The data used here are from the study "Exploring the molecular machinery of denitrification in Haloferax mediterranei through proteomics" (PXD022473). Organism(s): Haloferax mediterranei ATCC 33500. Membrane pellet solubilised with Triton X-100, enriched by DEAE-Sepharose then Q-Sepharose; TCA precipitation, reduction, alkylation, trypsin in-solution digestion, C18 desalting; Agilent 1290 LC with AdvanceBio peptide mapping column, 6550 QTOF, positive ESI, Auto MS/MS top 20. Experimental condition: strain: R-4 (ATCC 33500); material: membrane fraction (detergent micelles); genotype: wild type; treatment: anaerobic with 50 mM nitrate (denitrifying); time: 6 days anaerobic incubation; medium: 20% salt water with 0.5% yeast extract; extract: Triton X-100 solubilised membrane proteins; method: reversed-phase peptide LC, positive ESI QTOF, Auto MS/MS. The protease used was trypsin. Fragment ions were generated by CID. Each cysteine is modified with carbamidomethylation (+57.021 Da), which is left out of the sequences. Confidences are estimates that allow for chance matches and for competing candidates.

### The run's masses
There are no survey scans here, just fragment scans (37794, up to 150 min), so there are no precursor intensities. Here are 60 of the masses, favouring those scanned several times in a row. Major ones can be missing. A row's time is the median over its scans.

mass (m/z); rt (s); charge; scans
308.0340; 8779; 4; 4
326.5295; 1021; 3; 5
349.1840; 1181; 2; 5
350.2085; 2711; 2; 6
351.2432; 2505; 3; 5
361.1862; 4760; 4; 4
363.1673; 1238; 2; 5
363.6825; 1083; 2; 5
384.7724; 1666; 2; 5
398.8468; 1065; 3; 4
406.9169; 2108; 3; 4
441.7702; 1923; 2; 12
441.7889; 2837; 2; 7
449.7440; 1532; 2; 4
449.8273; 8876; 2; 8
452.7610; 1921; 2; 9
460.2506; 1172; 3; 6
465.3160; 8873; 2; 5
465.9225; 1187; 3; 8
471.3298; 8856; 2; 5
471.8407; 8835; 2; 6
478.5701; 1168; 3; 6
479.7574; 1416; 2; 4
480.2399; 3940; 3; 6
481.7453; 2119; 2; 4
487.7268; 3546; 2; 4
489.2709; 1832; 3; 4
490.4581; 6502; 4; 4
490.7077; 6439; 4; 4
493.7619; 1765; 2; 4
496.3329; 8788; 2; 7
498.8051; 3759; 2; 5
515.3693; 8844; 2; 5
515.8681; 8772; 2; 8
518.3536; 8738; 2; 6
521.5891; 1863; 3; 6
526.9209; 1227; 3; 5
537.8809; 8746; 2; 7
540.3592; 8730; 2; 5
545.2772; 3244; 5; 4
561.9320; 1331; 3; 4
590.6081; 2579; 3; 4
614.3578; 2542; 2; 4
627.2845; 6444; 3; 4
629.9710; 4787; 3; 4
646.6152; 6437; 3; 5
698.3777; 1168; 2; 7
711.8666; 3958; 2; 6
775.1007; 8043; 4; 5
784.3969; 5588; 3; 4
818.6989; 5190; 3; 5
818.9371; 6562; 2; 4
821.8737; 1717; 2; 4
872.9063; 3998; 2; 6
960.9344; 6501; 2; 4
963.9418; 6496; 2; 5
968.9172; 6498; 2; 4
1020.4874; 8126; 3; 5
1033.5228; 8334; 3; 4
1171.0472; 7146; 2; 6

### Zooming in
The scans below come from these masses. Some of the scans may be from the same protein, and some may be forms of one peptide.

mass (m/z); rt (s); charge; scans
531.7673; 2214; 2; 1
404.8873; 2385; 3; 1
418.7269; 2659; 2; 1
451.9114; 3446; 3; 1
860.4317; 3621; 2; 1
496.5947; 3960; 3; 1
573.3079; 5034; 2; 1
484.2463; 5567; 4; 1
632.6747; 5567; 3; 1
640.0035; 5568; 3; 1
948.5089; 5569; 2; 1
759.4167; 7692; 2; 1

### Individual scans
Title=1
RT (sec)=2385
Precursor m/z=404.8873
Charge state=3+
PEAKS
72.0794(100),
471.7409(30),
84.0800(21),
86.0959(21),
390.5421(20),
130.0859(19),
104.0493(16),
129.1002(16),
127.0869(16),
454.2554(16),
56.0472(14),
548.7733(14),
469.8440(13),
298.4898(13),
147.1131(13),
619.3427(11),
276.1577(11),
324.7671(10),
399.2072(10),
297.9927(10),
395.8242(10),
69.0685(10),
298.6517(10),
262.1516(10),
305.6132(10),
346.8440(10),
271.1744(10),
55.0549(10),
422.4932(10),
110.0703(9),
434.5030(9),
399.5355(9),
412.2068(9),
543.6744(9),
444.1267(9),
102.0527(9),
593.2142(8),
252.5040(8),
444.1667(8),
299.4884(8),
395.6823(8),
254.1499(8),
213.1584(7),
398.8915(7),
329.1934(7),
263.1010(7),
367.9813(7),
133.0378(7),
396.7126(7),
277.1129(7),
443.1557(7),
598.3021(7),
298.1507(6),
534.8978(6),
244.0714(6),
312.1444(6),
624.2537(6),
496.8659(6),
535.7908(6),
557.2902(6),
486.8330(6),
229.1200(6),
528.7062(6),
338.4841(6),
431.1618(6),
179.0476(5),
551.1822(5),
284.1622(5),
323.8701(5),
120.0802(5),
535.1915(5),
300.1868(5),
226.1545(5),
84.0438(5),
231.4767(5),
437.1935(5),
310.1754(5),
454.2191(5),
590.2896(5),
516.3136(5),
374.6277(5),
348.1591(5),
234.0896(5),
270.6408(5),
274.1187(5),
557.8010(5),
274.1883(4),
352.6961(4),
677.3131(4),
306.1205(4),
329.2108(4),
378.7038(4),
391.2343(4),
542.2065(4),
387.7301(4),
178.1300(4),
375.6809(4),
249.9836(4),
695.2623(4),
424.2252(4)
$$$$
Assignments: {"147.1131": "y1 +K", "391.2343": "y3 +IM", "619.3427": "y5 +LD", "310.1754": "y5 2+", "378.7038": "y6 2+ +H", "471.7409": "y8 2+ +GE", "557.2902": "y9 2+ +K[Carbamyl]", "271.1744": "b2 +VK[Carbamyl]", "229.1200": "b4 2+ +GE", "129.1002": "y1-H2O", "130.0859": "y1-NH3", "548.7733": "y9-NH3 2+", "254.1499": "b2-NH3", "127.0869": "b2-H2O 2+", "399.2072": "parent-NH3 3+", "72.0794": "Imm-V", "84.0438": "Imm-E-H2O", "84.0800": "Imm-K-NH3", "86.0959": "Imm-L/I", "102.0527": "Imm-E", "110.0703": "Imm-H"}
Assignment: VK[Carbamyl]GEHLDIMK (good)
Protein: Uncharacterized protein (HFX_6074, I3RAE1)

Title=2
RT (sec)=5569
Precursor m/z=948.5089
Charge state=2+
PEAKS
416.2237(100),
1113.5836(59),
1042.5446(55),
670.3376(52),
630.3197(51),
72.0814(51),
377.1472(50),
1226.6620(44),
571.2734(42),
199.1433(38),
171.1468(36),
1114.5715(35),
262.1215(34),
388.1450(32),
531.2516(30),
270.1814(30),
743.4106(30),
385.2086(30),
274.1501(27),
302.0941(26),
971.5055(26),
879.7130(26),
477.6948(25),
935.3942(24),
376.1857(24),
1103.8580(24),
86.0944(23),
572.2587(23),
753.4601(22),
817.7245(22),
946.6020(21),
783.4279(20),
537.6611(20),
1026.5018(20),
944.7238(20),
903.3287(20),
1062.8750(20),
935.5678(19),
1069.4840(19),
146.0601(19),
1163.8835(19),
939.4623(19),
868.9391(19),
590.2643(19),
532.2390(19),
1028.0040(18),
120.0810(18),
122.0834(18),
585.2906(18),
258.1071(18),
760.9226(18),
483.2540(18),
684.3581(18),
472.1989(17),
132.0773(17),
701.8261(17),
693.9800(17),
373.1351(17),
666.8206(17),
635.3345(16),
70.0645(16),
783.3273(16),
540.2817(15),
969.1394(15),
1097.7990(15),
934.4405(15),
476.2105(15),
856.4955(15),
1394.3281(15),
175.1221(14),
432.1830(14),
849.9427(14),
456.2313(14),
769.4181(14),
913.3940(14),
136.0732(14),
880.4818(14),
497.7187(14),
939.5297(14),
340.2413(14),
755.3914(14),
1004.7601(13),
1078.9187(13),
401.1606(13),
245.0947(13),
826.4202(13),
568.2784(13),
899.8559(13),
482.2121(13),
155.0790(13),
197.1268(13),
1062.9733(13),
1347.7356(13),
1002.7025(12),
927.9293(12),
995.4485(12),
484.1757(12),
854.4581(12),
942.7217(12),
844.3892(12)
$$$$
Assignments: {"175.1221": "y1 +R", "416.2237": "y4 +GPS", "531.2516": "y5 +D", "630.3197": "y6 +V", "743.4106": "y7 +L", "856.4955": "y8 +L", "971.5055": "y9 +D", "1042.5446": "y10 +A", "1113.5836": "y11 +A", "1226.6620": "y12 +L", "199.1433": "b2 +VV", "270.1814": "b3 +A", "385.2086": "b4 +D", "571.2734": "b6 +AD", "670.3376": "b7 +V", "783.4279": "b8 +L", "854.4581": "b9 +A", "1347.7356": "b14-H2O", "171.1468": "a2", "258.1071": "ADA internal", "373.1351": "ADAD internal", "70.0645": "Imm-P", "72.0814": "Imm-V", "86.0944": "Imm-L/I"}
Assignment: VVADADVLAADLLVDGPSR (firm)
Protein: PIN domain-containing protein (HFX_1983, I3R616)

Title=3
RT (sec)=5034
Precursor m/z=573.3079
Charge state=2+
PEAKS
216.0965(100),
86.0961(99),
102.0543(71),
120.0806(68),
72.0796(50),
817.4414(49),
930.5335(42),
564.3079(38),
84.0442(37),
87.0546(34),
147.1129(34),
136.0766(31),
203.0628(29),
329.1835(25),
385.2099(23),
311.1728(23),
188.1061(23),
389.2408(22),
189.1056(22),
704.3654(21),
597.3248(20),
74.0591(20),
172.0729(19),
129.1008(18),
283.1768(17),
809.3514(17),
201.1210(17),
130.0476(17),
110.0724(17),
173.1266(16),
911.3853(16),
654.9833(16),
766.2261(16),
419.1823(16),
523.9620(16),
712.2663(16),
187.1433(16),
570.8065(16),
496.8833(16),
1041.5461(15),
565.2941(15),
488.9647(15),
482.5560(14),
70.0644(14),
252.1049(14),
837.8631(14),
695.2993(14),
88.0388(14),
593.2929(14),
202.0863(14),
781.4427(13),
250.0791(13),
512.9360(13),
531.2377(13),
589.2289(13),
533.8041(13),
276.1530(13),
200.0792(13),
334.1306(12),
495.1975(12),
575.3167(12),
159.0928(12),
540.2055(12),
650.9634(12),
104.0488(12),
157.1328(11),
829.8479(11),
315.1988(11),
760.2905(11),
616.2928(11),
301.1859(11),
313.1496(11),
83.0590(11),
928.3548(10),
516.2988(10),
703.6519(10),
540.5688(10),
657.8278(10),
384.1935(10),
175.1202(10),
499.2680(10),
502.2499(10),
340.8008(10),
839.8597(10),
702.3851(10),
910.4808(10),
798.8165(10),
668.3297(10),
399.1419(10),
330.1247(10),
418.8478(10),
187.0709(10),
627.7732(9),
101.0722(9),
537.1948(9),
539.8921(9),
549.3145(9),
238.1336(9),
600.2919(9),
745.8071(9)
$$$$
Assignments: {"147.1129": "y1 +K", "276.1530": "y2 +E", "389.2408": "y3 +L", "575.3167": "y4 +W", "704.3654": "y5 +E", "817.4414": "y6 +I", "930.5335": "y7 +L", "516.2988": "y8 2+ +T", "216.0965": "b2 +NT", "329.1835": "b3 +L", "129.1008": "y1-H2O", "311.1728": "b3-H2O", "87.0546": "a1", "188.1061": "a2", "301.1859": "a3", "564.3079": "parent-H2O 2+", "74.0591": "Imm-T", "84.0442": "Imm-E-H2O", "86.0961": "Imm-L/I", "102.0543": "Imm-E", "159.0928": "Imm-W"}
Assignment: NTLIEWLEK (good)
Protein: Uncharacterized protein (HFX_6074, I3RAE1)

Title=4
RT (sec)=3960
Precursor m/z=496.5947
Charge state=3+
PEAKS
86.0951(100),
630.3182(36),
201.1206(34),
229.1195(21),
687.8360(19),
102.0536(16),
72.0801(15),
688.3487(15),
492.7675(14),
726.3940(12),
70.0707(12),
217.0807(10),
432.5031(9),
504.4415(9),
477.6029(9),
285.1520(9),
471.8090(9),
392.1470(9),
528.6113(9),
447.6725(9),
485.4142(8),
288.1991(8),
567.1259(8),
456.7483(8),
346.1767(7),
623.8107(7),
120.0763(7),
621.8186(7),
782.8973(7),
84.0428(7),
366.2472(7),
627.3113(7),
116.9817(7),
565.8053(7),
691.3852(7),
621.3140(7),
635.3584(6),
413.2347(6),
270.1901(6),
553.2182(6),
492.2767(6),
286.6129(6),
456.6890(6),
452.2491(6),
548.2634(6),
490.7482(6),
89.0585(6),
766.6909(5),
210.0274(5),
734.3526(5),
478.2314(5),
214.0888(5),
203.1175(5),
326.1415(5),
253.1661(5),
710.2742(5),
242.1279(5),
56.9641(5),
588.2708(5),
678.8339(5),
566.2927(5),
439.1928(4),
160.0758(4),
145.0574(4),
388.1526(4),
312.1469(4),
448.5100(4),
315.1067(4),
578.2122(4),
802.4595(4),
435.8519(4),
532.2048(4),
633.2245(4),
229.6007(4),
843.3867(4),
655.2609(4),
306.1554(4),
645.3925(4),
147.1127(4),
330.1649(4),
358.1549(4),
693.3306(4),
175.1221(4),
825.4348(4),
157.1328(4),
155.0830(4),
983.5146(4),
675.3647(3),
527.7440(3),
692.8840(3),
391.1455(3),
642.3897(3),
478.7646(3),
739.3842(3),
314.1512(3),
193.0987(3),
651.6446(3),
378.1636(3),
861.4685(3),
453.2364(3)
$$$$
Assignments: {"175.1221": "y1 +R", "288.1991": "y2 +L", "627.3113": "y5 +SHD", "726.3940": "y6 +V", "413.2347": "y7 2+ +V", "456.7483": "y8 2+ +S", "983.5146": "y9 +A", "492.2767": "y9 2+", "565.8053": "y10 2+ +F", "630.3182": "y11 2+ +E", "687.8360": "y12 2+ +D", "229.1195": "b2 +LD", "358.1549": "b3 +E", "270.1901": "y2-H2O", "621.3140": "y11-H2O 2+", "621.8186": "y11-NH3 2+", "678.8339": "y12-H2O 2+", "201.1206": "a2", "330.1649": "a3", "392.1470": "DEF internal", "439.1928": "VSHD internal", "72.0801": "Imm-V", "86.0951": "Imm-L/I", "102.0536": "Imm-E"}
Assignment: LDEFASVVSHDLR (good)
Protein: histidine kinase (HFX_2348, I3R725)

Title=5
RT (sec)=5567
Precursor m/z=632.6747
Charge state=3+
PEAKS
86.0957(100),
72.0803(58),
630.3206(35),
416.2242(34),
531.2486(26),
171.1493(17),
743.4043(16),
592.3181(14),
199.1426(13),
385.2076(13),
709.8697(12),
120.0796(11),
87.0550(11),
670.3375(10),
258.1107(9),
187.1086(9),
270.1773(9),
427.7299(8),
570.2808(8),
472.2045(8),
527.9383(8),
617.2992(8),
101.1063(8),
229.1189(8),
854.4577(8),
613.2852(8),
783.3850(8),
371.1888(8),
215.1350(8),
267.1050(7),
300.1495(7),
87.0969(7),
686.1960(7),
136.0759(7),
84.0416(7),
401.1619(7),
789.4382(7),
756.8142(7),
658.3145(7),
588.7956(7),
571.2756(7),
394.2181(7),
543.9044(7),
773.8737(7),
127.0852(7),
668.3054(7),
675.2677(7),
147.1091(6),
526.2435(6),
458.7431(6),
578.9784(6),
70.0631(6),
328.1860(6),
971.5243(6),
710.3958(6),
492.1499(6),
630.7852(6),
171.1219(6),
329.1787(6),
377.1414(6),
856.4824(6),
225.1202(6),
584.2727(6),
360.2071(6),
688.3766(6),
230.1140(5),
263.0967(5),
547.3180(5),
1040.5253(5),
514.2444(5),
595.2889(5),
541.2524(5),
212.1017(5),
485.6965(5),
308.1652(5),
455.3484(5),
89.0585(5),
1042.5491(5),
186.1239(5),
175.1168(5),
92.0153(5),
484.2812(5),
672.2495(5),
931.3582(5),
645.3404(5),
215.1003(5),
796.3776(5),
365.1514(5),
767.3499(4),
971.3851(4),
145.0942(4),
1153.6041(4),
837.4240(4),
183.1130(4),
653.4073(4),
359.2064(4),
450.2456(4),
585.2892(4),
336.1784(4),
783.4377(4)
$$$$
Same neutral mass as scan 2, at another charge and at about the same time. The peaks in common include scan 2's y1, y4, y5, y6, y7, y8, y9 and y10.
Assignments: {"175.1168": "y1 +R", "359.2064": "y3 +PS", "416.2242": "y4 +G", "531.2486": "y5 +D", "630.3206": "y6 +V", "743.4043": "y7 +L", "856.4824": "y8 +L", "971.5243": "y9 +D", "1042.5491": "y10 +A", "199.1426": "b2 +VV", "270.1773": "b3 +A", "385.2076": "b4 +D", "571.2756": "b6 +AD", "670.3375": "b7 +V", "783.4377": "b8 +L", "854.4577": "b9 +A", "1040.5253": "b11 +AD", "1153.6041": "b12 +L", "613.2852": "y6-NH3", "171.1493": "a2", "187.1086": "DV-CO internal", "215.1003": "DV internal", "229.1189": "DL internal", "328.1860": "DVL internal", "371.1888": "LAAD internal", "70.0631": "Imm-P", "72.0803": "Imm-V", "86.0957": "Imm-L/I"}
Assignment: VVADADVLAADLLVDGPSR (firm)
Protein: PIN domain-containing protein (HFX_1983, I3R616)

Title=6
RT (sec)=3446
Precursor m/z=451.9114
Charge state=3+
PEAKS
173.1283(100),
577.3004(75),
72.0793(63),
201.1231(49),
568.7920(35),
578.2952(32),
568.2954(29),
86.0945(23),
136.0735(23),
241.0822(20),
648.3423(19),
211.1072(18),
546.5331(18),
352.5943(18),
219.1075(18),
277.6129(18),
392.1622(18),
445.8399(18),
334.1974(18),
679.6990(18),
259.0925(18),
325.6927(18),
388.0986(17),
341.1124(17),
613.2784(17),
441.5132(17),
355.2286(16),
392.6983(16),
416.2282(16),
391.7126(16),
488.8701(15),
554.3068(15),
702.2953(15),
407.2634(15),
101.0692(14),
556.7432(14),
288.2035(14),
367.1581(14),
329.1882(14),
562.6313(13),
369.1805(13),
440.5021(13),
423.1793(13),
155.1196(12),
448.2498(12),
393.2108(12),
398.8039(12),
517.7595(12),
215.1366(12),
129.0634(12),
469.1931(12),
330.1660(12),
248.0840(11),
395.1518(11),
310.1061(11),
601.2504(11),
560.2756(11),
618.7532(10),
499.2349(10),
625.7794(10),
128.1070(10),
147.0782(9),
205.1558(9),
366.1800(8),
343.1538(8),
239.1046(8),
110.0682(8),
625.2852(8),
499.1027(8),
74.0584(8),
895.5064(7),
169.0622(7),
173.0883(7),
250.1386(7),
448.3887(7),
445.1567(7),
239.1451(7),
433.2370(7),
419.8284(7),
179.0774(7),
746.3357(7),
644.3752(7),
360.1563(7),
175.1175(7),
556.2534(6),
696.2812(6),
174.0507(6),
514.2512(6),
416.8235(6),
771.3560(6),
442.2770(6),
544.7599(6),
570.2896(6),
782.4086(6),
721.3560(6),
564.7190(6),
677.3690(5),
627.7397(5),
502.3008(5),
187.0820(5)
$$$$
Assignments: {"175.1175": "y1 +R", "288.2035": "y2 +I", "554.3068": "y4 +HE", "334.1974": "y5 2+ +L", "782.4086": "y6 +D", "391.7126": "y6 2+", "895.5064": "y7 +L", "448.2498": "y7 2+", "577.3004": "y9 2+ +EE", "201.1231": "b2 +SI", "330.1660": "b3 +E", "568.2954": "y9-H2O 2+", "568.7920": "y9-NH3 2+", "173.1283": "a2", "366.1800": "DLH internal", "86.0945": "Imm-L/I"}
Assignment: SIEELDLHEIR (good)
Protein: YjiH family protein (HFX_1850, I3R5N8)

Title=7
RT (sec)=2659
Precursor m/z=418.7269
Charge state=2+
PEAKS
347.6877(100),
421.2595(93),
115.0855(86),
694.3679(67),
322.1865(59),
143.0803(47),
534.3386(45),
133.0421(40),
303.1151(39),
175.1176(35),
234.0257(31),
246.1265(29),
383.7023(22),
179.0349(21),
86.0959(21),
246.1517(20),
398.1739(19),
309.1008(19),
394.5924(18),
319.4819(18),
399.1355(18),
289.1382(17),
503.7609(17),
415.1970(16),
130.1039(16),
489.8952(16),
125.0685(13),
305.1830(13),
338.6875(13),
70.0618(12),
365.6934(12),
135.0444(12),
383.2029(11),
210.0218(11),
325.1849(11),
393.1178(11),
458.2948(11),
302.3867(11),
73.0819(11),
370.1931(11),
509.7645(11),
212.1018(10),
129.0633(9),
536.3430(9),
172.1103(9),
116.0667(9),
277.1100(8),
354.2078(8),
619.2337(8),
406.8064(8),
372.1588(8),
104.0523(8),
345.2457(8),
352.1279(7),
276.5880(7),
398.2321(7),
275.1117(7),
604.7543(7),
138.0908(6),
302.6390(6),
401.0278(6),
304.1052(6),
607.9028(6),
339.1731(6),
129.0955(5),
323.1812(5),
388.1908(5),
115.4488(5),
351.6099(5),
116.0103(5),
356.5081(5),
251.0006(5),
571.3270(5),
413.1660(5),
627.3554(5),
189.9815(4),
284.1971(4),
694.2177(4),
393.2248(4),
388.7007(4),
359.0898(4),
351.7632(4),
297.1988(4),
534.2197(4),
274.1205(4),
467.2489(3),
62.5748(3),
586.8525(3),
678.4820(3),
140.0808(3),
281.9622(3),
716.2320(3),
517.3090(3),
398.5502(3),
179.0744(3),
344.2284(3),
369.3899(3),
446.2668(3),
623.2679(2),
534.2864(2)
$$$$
Assignments: {"175.1176": "y1 +R", "322.1865": "y2 +F", "421.2595": "y3 +V", "534.3386": "y4 +L", "694.3679": "y5 +C", "347.6877": "y5 2+", "383.2029": "y6 2+ +A", "143.0803": "b2 +AA", "303.1151": "b3 +C", "517.3090": "y4-NH3", "339.1731": "y5-NH3 2+", "125.0685": "b2-H2O", "115.0855": "a2", "246.1265": "CL-CO internal", "274.1205": "CL internal", "86.0959": "Imm-L/I", "133.0421": "Imm-C(cam)"}
Assignment: AACLVFR (firm)
Protein: TATA-box-binding protein (tbp4, I3RA68)

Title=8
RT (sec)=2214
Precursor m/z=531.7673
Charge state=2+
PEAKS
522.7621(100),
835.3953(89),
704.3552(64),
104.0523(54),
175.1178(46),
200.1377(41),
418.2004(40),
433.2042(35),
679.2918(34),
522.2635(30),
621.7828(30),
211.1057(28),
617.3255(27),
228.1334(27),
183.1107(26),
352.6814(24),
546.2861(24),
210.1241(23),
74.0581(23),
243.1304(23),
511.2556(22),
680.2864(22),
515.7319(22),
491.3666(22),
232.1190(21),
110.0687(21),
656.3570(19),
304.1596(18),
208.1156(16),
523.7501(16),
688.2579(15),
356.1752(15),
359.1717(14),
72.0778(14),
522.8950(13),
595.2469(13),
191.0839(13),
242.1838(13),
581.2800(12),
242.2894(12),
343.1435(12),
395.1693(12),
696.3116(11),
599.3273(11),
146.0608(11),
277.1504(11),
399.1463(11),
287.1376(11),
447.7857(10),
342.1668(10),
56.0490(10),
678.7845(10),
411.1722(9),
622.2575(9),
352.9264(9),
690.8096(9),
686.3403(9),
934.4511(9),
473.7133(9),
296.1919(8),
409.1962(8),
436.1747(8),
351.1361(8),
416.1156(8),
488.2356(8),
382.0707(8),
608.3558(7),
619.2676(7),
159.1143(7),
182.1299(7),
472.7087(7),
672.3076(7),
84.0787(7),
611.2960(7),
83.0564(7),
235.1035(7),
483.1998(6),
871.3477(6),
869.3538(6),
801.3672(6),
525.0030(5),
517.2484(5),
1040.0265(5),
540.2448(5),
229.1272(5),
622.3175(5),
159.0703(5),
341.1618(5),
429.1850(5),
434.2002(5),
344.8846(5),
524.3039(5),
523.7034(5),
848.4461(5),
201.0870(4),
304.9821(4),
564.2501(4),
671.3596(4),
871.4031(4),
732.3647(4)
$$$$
Assignments: {"175.1178": "y1 +R", "304.1596": "y2 +E", "433.2042": "y3 +E", "546.2861": "y4 +L", "617.3255": "y5 +A", "704.3552": "y6 +S", "352.6814": "y6 2+", "835.3953": "y7 +M", "418.2004": "y7 2+", "934.4511": "y8 +V", "228.1334": "b2 +QV", "359.1717": "b3 +M", "517.2484": "b5 +SA", "287.1376": "y2-NH3", "686.3403": "y6-H2O", "409.1962": "y7-H2O 2+", "210.1241": "b2-H2O", "211.1057": "b2-NH3", "341.1618": "b3-H2O", "429.1850": "b4-NH3", "200.1377": "a2", "522.7621": "parent-H2O 2+", "104.0523": "Imm-M"}
Assignment: QVMSALEER (firm)
Protein: DUF7314 domain-containing protein (HFX_0809, I3R2S1)

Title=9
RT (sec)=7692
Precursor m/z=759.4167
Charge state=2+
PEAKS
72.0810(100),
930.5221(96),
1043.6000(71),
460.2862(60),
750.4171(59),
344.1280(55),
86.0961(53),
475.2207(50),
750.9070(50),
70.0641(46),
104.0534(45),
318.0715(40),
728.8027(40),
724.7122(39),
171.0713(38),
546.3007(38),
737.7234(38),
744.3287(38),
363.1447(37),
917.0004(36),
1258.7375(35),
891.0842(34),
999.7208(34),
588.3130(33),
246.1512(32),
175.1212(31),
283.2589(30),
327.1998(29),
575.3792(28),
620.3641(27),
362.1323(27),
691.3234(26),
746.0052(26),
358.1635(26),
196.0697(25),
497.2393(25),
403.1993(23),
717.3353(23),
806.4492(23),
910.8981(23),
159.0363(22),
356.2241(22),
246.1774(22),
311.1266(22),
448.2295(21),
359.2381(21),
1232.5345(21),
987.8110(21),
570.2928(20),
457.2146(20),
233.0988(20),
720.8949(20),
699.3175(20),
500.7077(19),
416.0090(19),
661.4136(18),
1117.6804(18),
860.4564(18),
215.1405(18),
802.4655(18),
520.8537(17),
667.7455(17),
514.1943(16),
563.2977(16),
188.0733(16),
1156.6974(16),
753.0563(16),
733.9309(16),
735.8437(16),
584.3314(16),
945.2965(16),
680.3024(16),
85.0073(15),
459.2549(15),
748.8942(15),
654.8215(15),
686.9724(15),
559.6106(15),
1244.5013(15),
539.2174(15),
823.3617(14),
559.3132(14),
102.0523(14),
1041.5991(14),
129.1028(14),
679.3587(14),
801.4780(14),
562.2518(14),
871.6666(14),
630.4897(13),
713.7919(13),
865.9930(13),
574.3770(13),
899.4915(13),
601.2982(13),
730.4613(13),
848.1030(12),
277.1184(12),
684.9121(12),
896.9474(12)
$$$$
Assignments: {"175.1212": "y1 +R", "246.1512": "y2 +A", "359.2381": "y3 +L", "460.2862": "y4 +T", "801.4780": "y7 +DLL", "930.5221": "y8 +E", "1043.6000": "y9 +I", "1156.6974": "y10 +I", "362.1323": "b3 +MET", "475.2207": "b4 +I", "588.3130": "b5 +I", "717.3353": "b6 +E", "620.3641": "y11-H2O 2+", "344.1280": "b3-H2O", "457.2146": "b4-H2O", "570.2928": "b5-H2O", "233.0988": "a2", "750.4171": "parent-H2O 2+", "750.9070": "parent-NH3 2+", "86.0961": "Imm-L/I", "104.0534": "Imm-M"}
Assignment: METIIEDLLTLAR (firm)
Protein: histidine kinase (HFX_2348, I3R725)

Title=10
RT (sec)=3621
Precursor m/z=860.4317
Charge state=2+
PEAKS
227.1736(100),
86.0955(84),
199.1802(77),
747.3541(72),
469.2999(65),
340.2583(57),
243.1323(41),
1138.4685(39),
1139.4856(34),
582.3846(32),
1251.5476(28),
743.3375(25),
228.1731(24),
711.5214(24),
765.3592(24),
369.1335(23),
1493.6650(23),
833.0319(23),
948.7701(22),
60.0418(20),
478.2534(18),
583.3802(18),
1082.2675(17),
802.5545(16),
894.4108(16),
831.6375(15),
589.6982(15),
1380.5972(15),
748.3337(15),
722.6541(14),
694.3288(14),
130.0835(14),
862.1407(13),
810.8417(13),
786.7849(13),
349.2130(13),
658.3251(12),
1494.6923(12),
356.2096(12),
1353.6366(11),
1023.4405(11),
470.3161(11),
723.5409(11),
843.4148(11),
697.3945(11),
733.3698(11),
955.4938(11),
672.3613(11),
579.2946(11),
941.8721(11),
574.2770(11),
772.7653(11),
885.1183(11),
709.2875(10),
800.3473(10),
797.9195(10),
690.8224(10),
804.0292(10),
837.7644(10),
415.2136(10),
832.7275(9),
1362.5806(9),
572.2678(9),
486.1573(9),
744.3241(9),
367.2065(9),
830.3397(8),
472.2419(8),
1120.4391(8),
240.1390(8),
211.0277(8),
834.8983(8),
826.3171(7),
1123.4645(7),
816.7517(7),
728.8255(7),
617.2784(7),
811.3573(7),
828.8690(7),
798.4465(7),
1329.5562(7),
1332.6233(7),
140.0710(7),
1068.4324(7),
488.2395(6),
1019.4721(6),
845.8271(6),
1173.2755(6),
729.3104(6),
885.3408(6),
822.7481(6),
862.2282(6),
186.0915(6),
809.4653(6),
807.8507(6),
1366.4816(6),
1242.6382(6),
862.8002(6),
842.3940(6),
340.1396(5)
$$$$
Assignments: {"349.2130": "y3 +TTK", "478.2534": "y4 +E", "579.2946": "y5 +T", "694.3288": "y6 +D", "765.3592": "y7 +A", "894.4108": "y8 +E", "1023.4405": "y9 +E", "1138.4685": "y10 +D", "1251.5476": "y11 +I", "1380.5972": "y12 +E", "1493.6650": "y13 +I", "747.3541": "y13 2+", "227.1736": "b2 +II", "340.2583": "b3 +I", "469.2999": "b4 +E", "582.3846": "b5 +I", "955.4938": "b8 +DEE", "748.3337": "y7-NH3", "617.2784": "y11-H2O 2+", "1362.5806": "y12-H2O", "1353.6366": "b12-H2O", "199.1802": "a2", "243.1323": "IE internal", "86.0955": "Imm-L/I"}
Assignment: IIIEIDEEADTETTK (firm)
Protein: Uncharacterized protein (HFX_6074, I3RAE1)

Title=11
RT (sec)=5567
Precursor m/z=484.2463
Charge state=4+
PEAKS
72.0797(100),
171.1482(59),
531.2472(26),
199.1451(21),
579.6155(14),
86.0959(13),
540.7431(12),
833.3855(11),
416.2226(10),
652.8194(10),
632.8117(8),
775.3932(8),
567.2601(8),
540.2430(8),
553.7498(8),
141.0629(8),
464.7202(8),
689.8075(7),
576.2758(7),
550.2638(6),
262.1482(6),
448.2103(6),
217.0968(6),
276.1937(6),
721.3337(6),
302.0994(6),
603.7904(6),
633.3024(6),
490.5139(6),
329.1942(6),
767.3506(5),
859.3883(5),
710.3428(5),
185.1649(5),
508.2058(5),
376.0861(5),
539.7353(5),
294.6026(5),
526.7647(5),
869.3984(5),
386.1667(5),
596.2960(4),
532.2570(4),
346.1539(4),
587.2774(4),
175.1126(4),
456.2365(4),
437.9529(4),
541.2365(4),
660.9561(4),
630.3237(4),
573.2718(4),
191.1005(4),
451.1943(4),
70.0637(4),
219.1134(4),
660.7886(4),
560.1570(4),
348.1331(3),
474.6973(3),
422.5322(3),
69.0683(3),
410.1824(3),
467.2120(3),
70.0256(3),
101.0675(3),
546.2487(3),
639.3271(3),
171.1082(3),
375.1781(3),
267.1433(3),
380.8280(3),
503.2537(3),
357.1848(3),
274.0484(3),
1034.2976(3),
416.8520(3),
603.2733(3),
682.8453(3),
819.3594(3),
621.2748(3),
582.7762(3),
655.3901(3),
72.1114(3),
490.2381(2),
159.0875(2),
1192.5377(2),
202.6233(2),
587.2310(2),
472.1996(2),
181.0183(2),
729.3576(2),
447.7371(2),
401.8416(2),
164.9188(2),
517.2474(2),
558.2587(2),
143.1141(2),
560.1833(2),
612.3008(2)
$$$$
Compared with scan 2, this peptide measures about 37.95 Da heavier. Shared peaks include scan 2's b2, y4, y5 and y6.
Assignments: {"262.1482": "y2 +SR", "416.2226": "y4 +GP", "531.2472": "y5 +D", "630.3237": "y6 +V", "540.7431": "y10 2+", "576.2758": "y11 2+ +A", "632.8117": "y12 2+ +L", "775.3932": "y15 2+ +ADV", "199.1451": "b2 +VV", "456.2365": "b5 +ADA", "612.3008": "y6-H2O", "567.2601": "y11-H2O 2+", "859.3883": "y17-H2O 2+", "171.1482": "a2", "302.0994": "DAD internal", "70.0637": "Imm-P", "72.0797": "Imm-V", "86.0959": "Imm-L/I"}
Assignment: VVADADVLAADLLVDGPSR plus a calcium ion in place of two protons (+37.947 Da), site not determined (good)
Protein: PIN domain-containing protein (HFX_1983, I3R616)

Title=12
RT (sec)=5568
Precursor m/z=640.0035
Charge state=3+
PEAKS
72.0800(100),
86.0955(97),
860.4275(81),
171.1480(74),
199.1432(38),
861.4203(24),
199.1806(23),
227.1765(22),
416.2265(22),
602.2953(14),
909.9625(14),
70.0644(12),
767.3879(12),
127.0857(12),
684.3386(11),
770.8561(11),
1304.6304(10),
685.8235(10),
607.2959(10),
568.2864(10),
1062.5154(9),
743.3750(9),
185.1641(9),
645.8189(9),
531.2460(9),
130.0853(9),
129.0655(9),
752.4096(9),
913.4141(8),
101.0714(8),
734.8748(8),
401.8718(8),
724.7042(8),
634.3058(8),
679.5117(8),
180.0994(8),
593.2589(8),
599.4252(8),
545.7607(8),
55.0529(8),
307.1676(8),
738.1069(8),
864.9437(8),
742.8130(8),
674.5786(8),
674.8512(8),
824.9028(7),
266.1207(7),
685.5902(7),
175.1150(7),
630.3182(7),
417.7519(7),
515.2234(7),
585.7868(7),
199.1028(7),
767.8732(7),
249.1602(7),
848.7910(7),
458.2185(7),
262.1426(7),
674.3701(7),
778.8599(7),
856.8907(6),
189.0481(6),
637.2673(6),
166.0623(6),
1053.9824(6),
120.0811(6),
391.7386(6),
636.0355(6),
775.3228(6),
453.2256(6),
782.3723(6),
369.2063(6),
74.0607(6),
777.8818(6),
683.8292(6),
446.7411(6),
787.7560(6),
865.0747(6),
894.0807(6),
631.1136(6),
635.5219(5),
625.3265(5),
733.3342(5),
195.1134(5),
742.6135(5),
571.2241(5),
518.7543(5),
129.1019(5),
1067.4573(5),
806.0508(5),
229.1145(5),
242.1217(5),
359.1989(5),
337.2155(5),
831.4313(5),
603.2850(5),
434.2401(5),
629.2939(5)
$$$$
Relative to scan 2, the neutral mass is about 21.99 Da heavier. Shared peaks include that scan's b2, y4, y5 and y6.
Assignments: {"359.1989": "y3 +PSR", "416.2265": "y4 +G", "531.2460": "y5 +D", "630.3182": "y6 +V", "568.2864": "y11 2+", "674.3701": "y13 2+ +VL", "767.3879": "y15 2+ +AD", "824.9028": "y16 2+ +D", "860.4275": "y17 2+ +A", "909.9625": "y18 2+ +V", "199.1432": "b2 +VV", "1062.5154": "b11", "171.1480": "a2", "199.1806": "LL-CO internal", "227.1765": "LL internal", "70.0644": "Imm-P", "72.0800": "Imm-V", "86.0955": "Imm-L/I"}
Assignment: VVADADVLAADLLVDGPSR + a sodium ion in place of a proton (+21.982 Da) (site open) (good)
Protein: PIN domain-containing protein (HFX_1983, I3R616)

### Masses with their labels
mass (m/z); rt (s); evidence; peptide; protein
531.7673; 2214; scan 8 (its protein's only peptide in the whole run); QVMSALEER; DUF7314 domain-containing protein (I3R2S1) (rests on one peptide)
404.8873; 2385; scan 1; VK[Carbamyl]GEHLDIMK; Uncharacterized protein (I3RAE1)
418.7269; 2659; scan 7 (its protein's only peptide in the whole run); AACLVFR; tbp4 (rests on one peptide)
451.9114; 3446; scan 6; SIEELDLHEIR; YjiH family protein (I3R5N8)
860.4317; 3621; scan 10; IIIEIDEEADTETTK; Uncharacterized protein (I3RAE1)
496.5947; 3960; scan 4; LDEFASVVSHDLR; histidine kinase (I3R725)
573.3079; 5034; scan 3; NTLIEWLEK; Uncharacterized protein (I3RAE1)
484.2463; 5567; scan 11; VVADADVLAADLLVDGPSR with a calcium ion in place of two protons (+37.947 Da); the site is not settled; PIN domain-containing protein (I3R616)
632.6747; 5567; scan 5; VVADADVLAADLLVDGPSR; PIN domain-containing protein (I3R616)
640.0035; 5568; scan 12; VVADADVLAADLLVDGPSR with a sodium ion in place of a proton (+21.982 Da) (unlocalised); PIN domain-containing protein (I3R616)
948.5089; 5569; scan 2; VVADADVLAADLLVDGPSR; PIN domain-containing protein (I3R616)
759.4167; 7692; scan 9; METIIEDLLTLAR; histidine kinase (I3R725)

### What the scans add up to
- Scans 1, 3 and 10: 3 peptides of Uncharacterized protein (HFX_6074, I3RAE1). These scans cover residues 3-17, 181-190 and 202-210 of its 213 residues.
- Scans 4 and 9: 2 peptides of histidine kinase (HFX_2348, I3R725). These scans cover residues 359-371 and 403-415 of its 579 residues.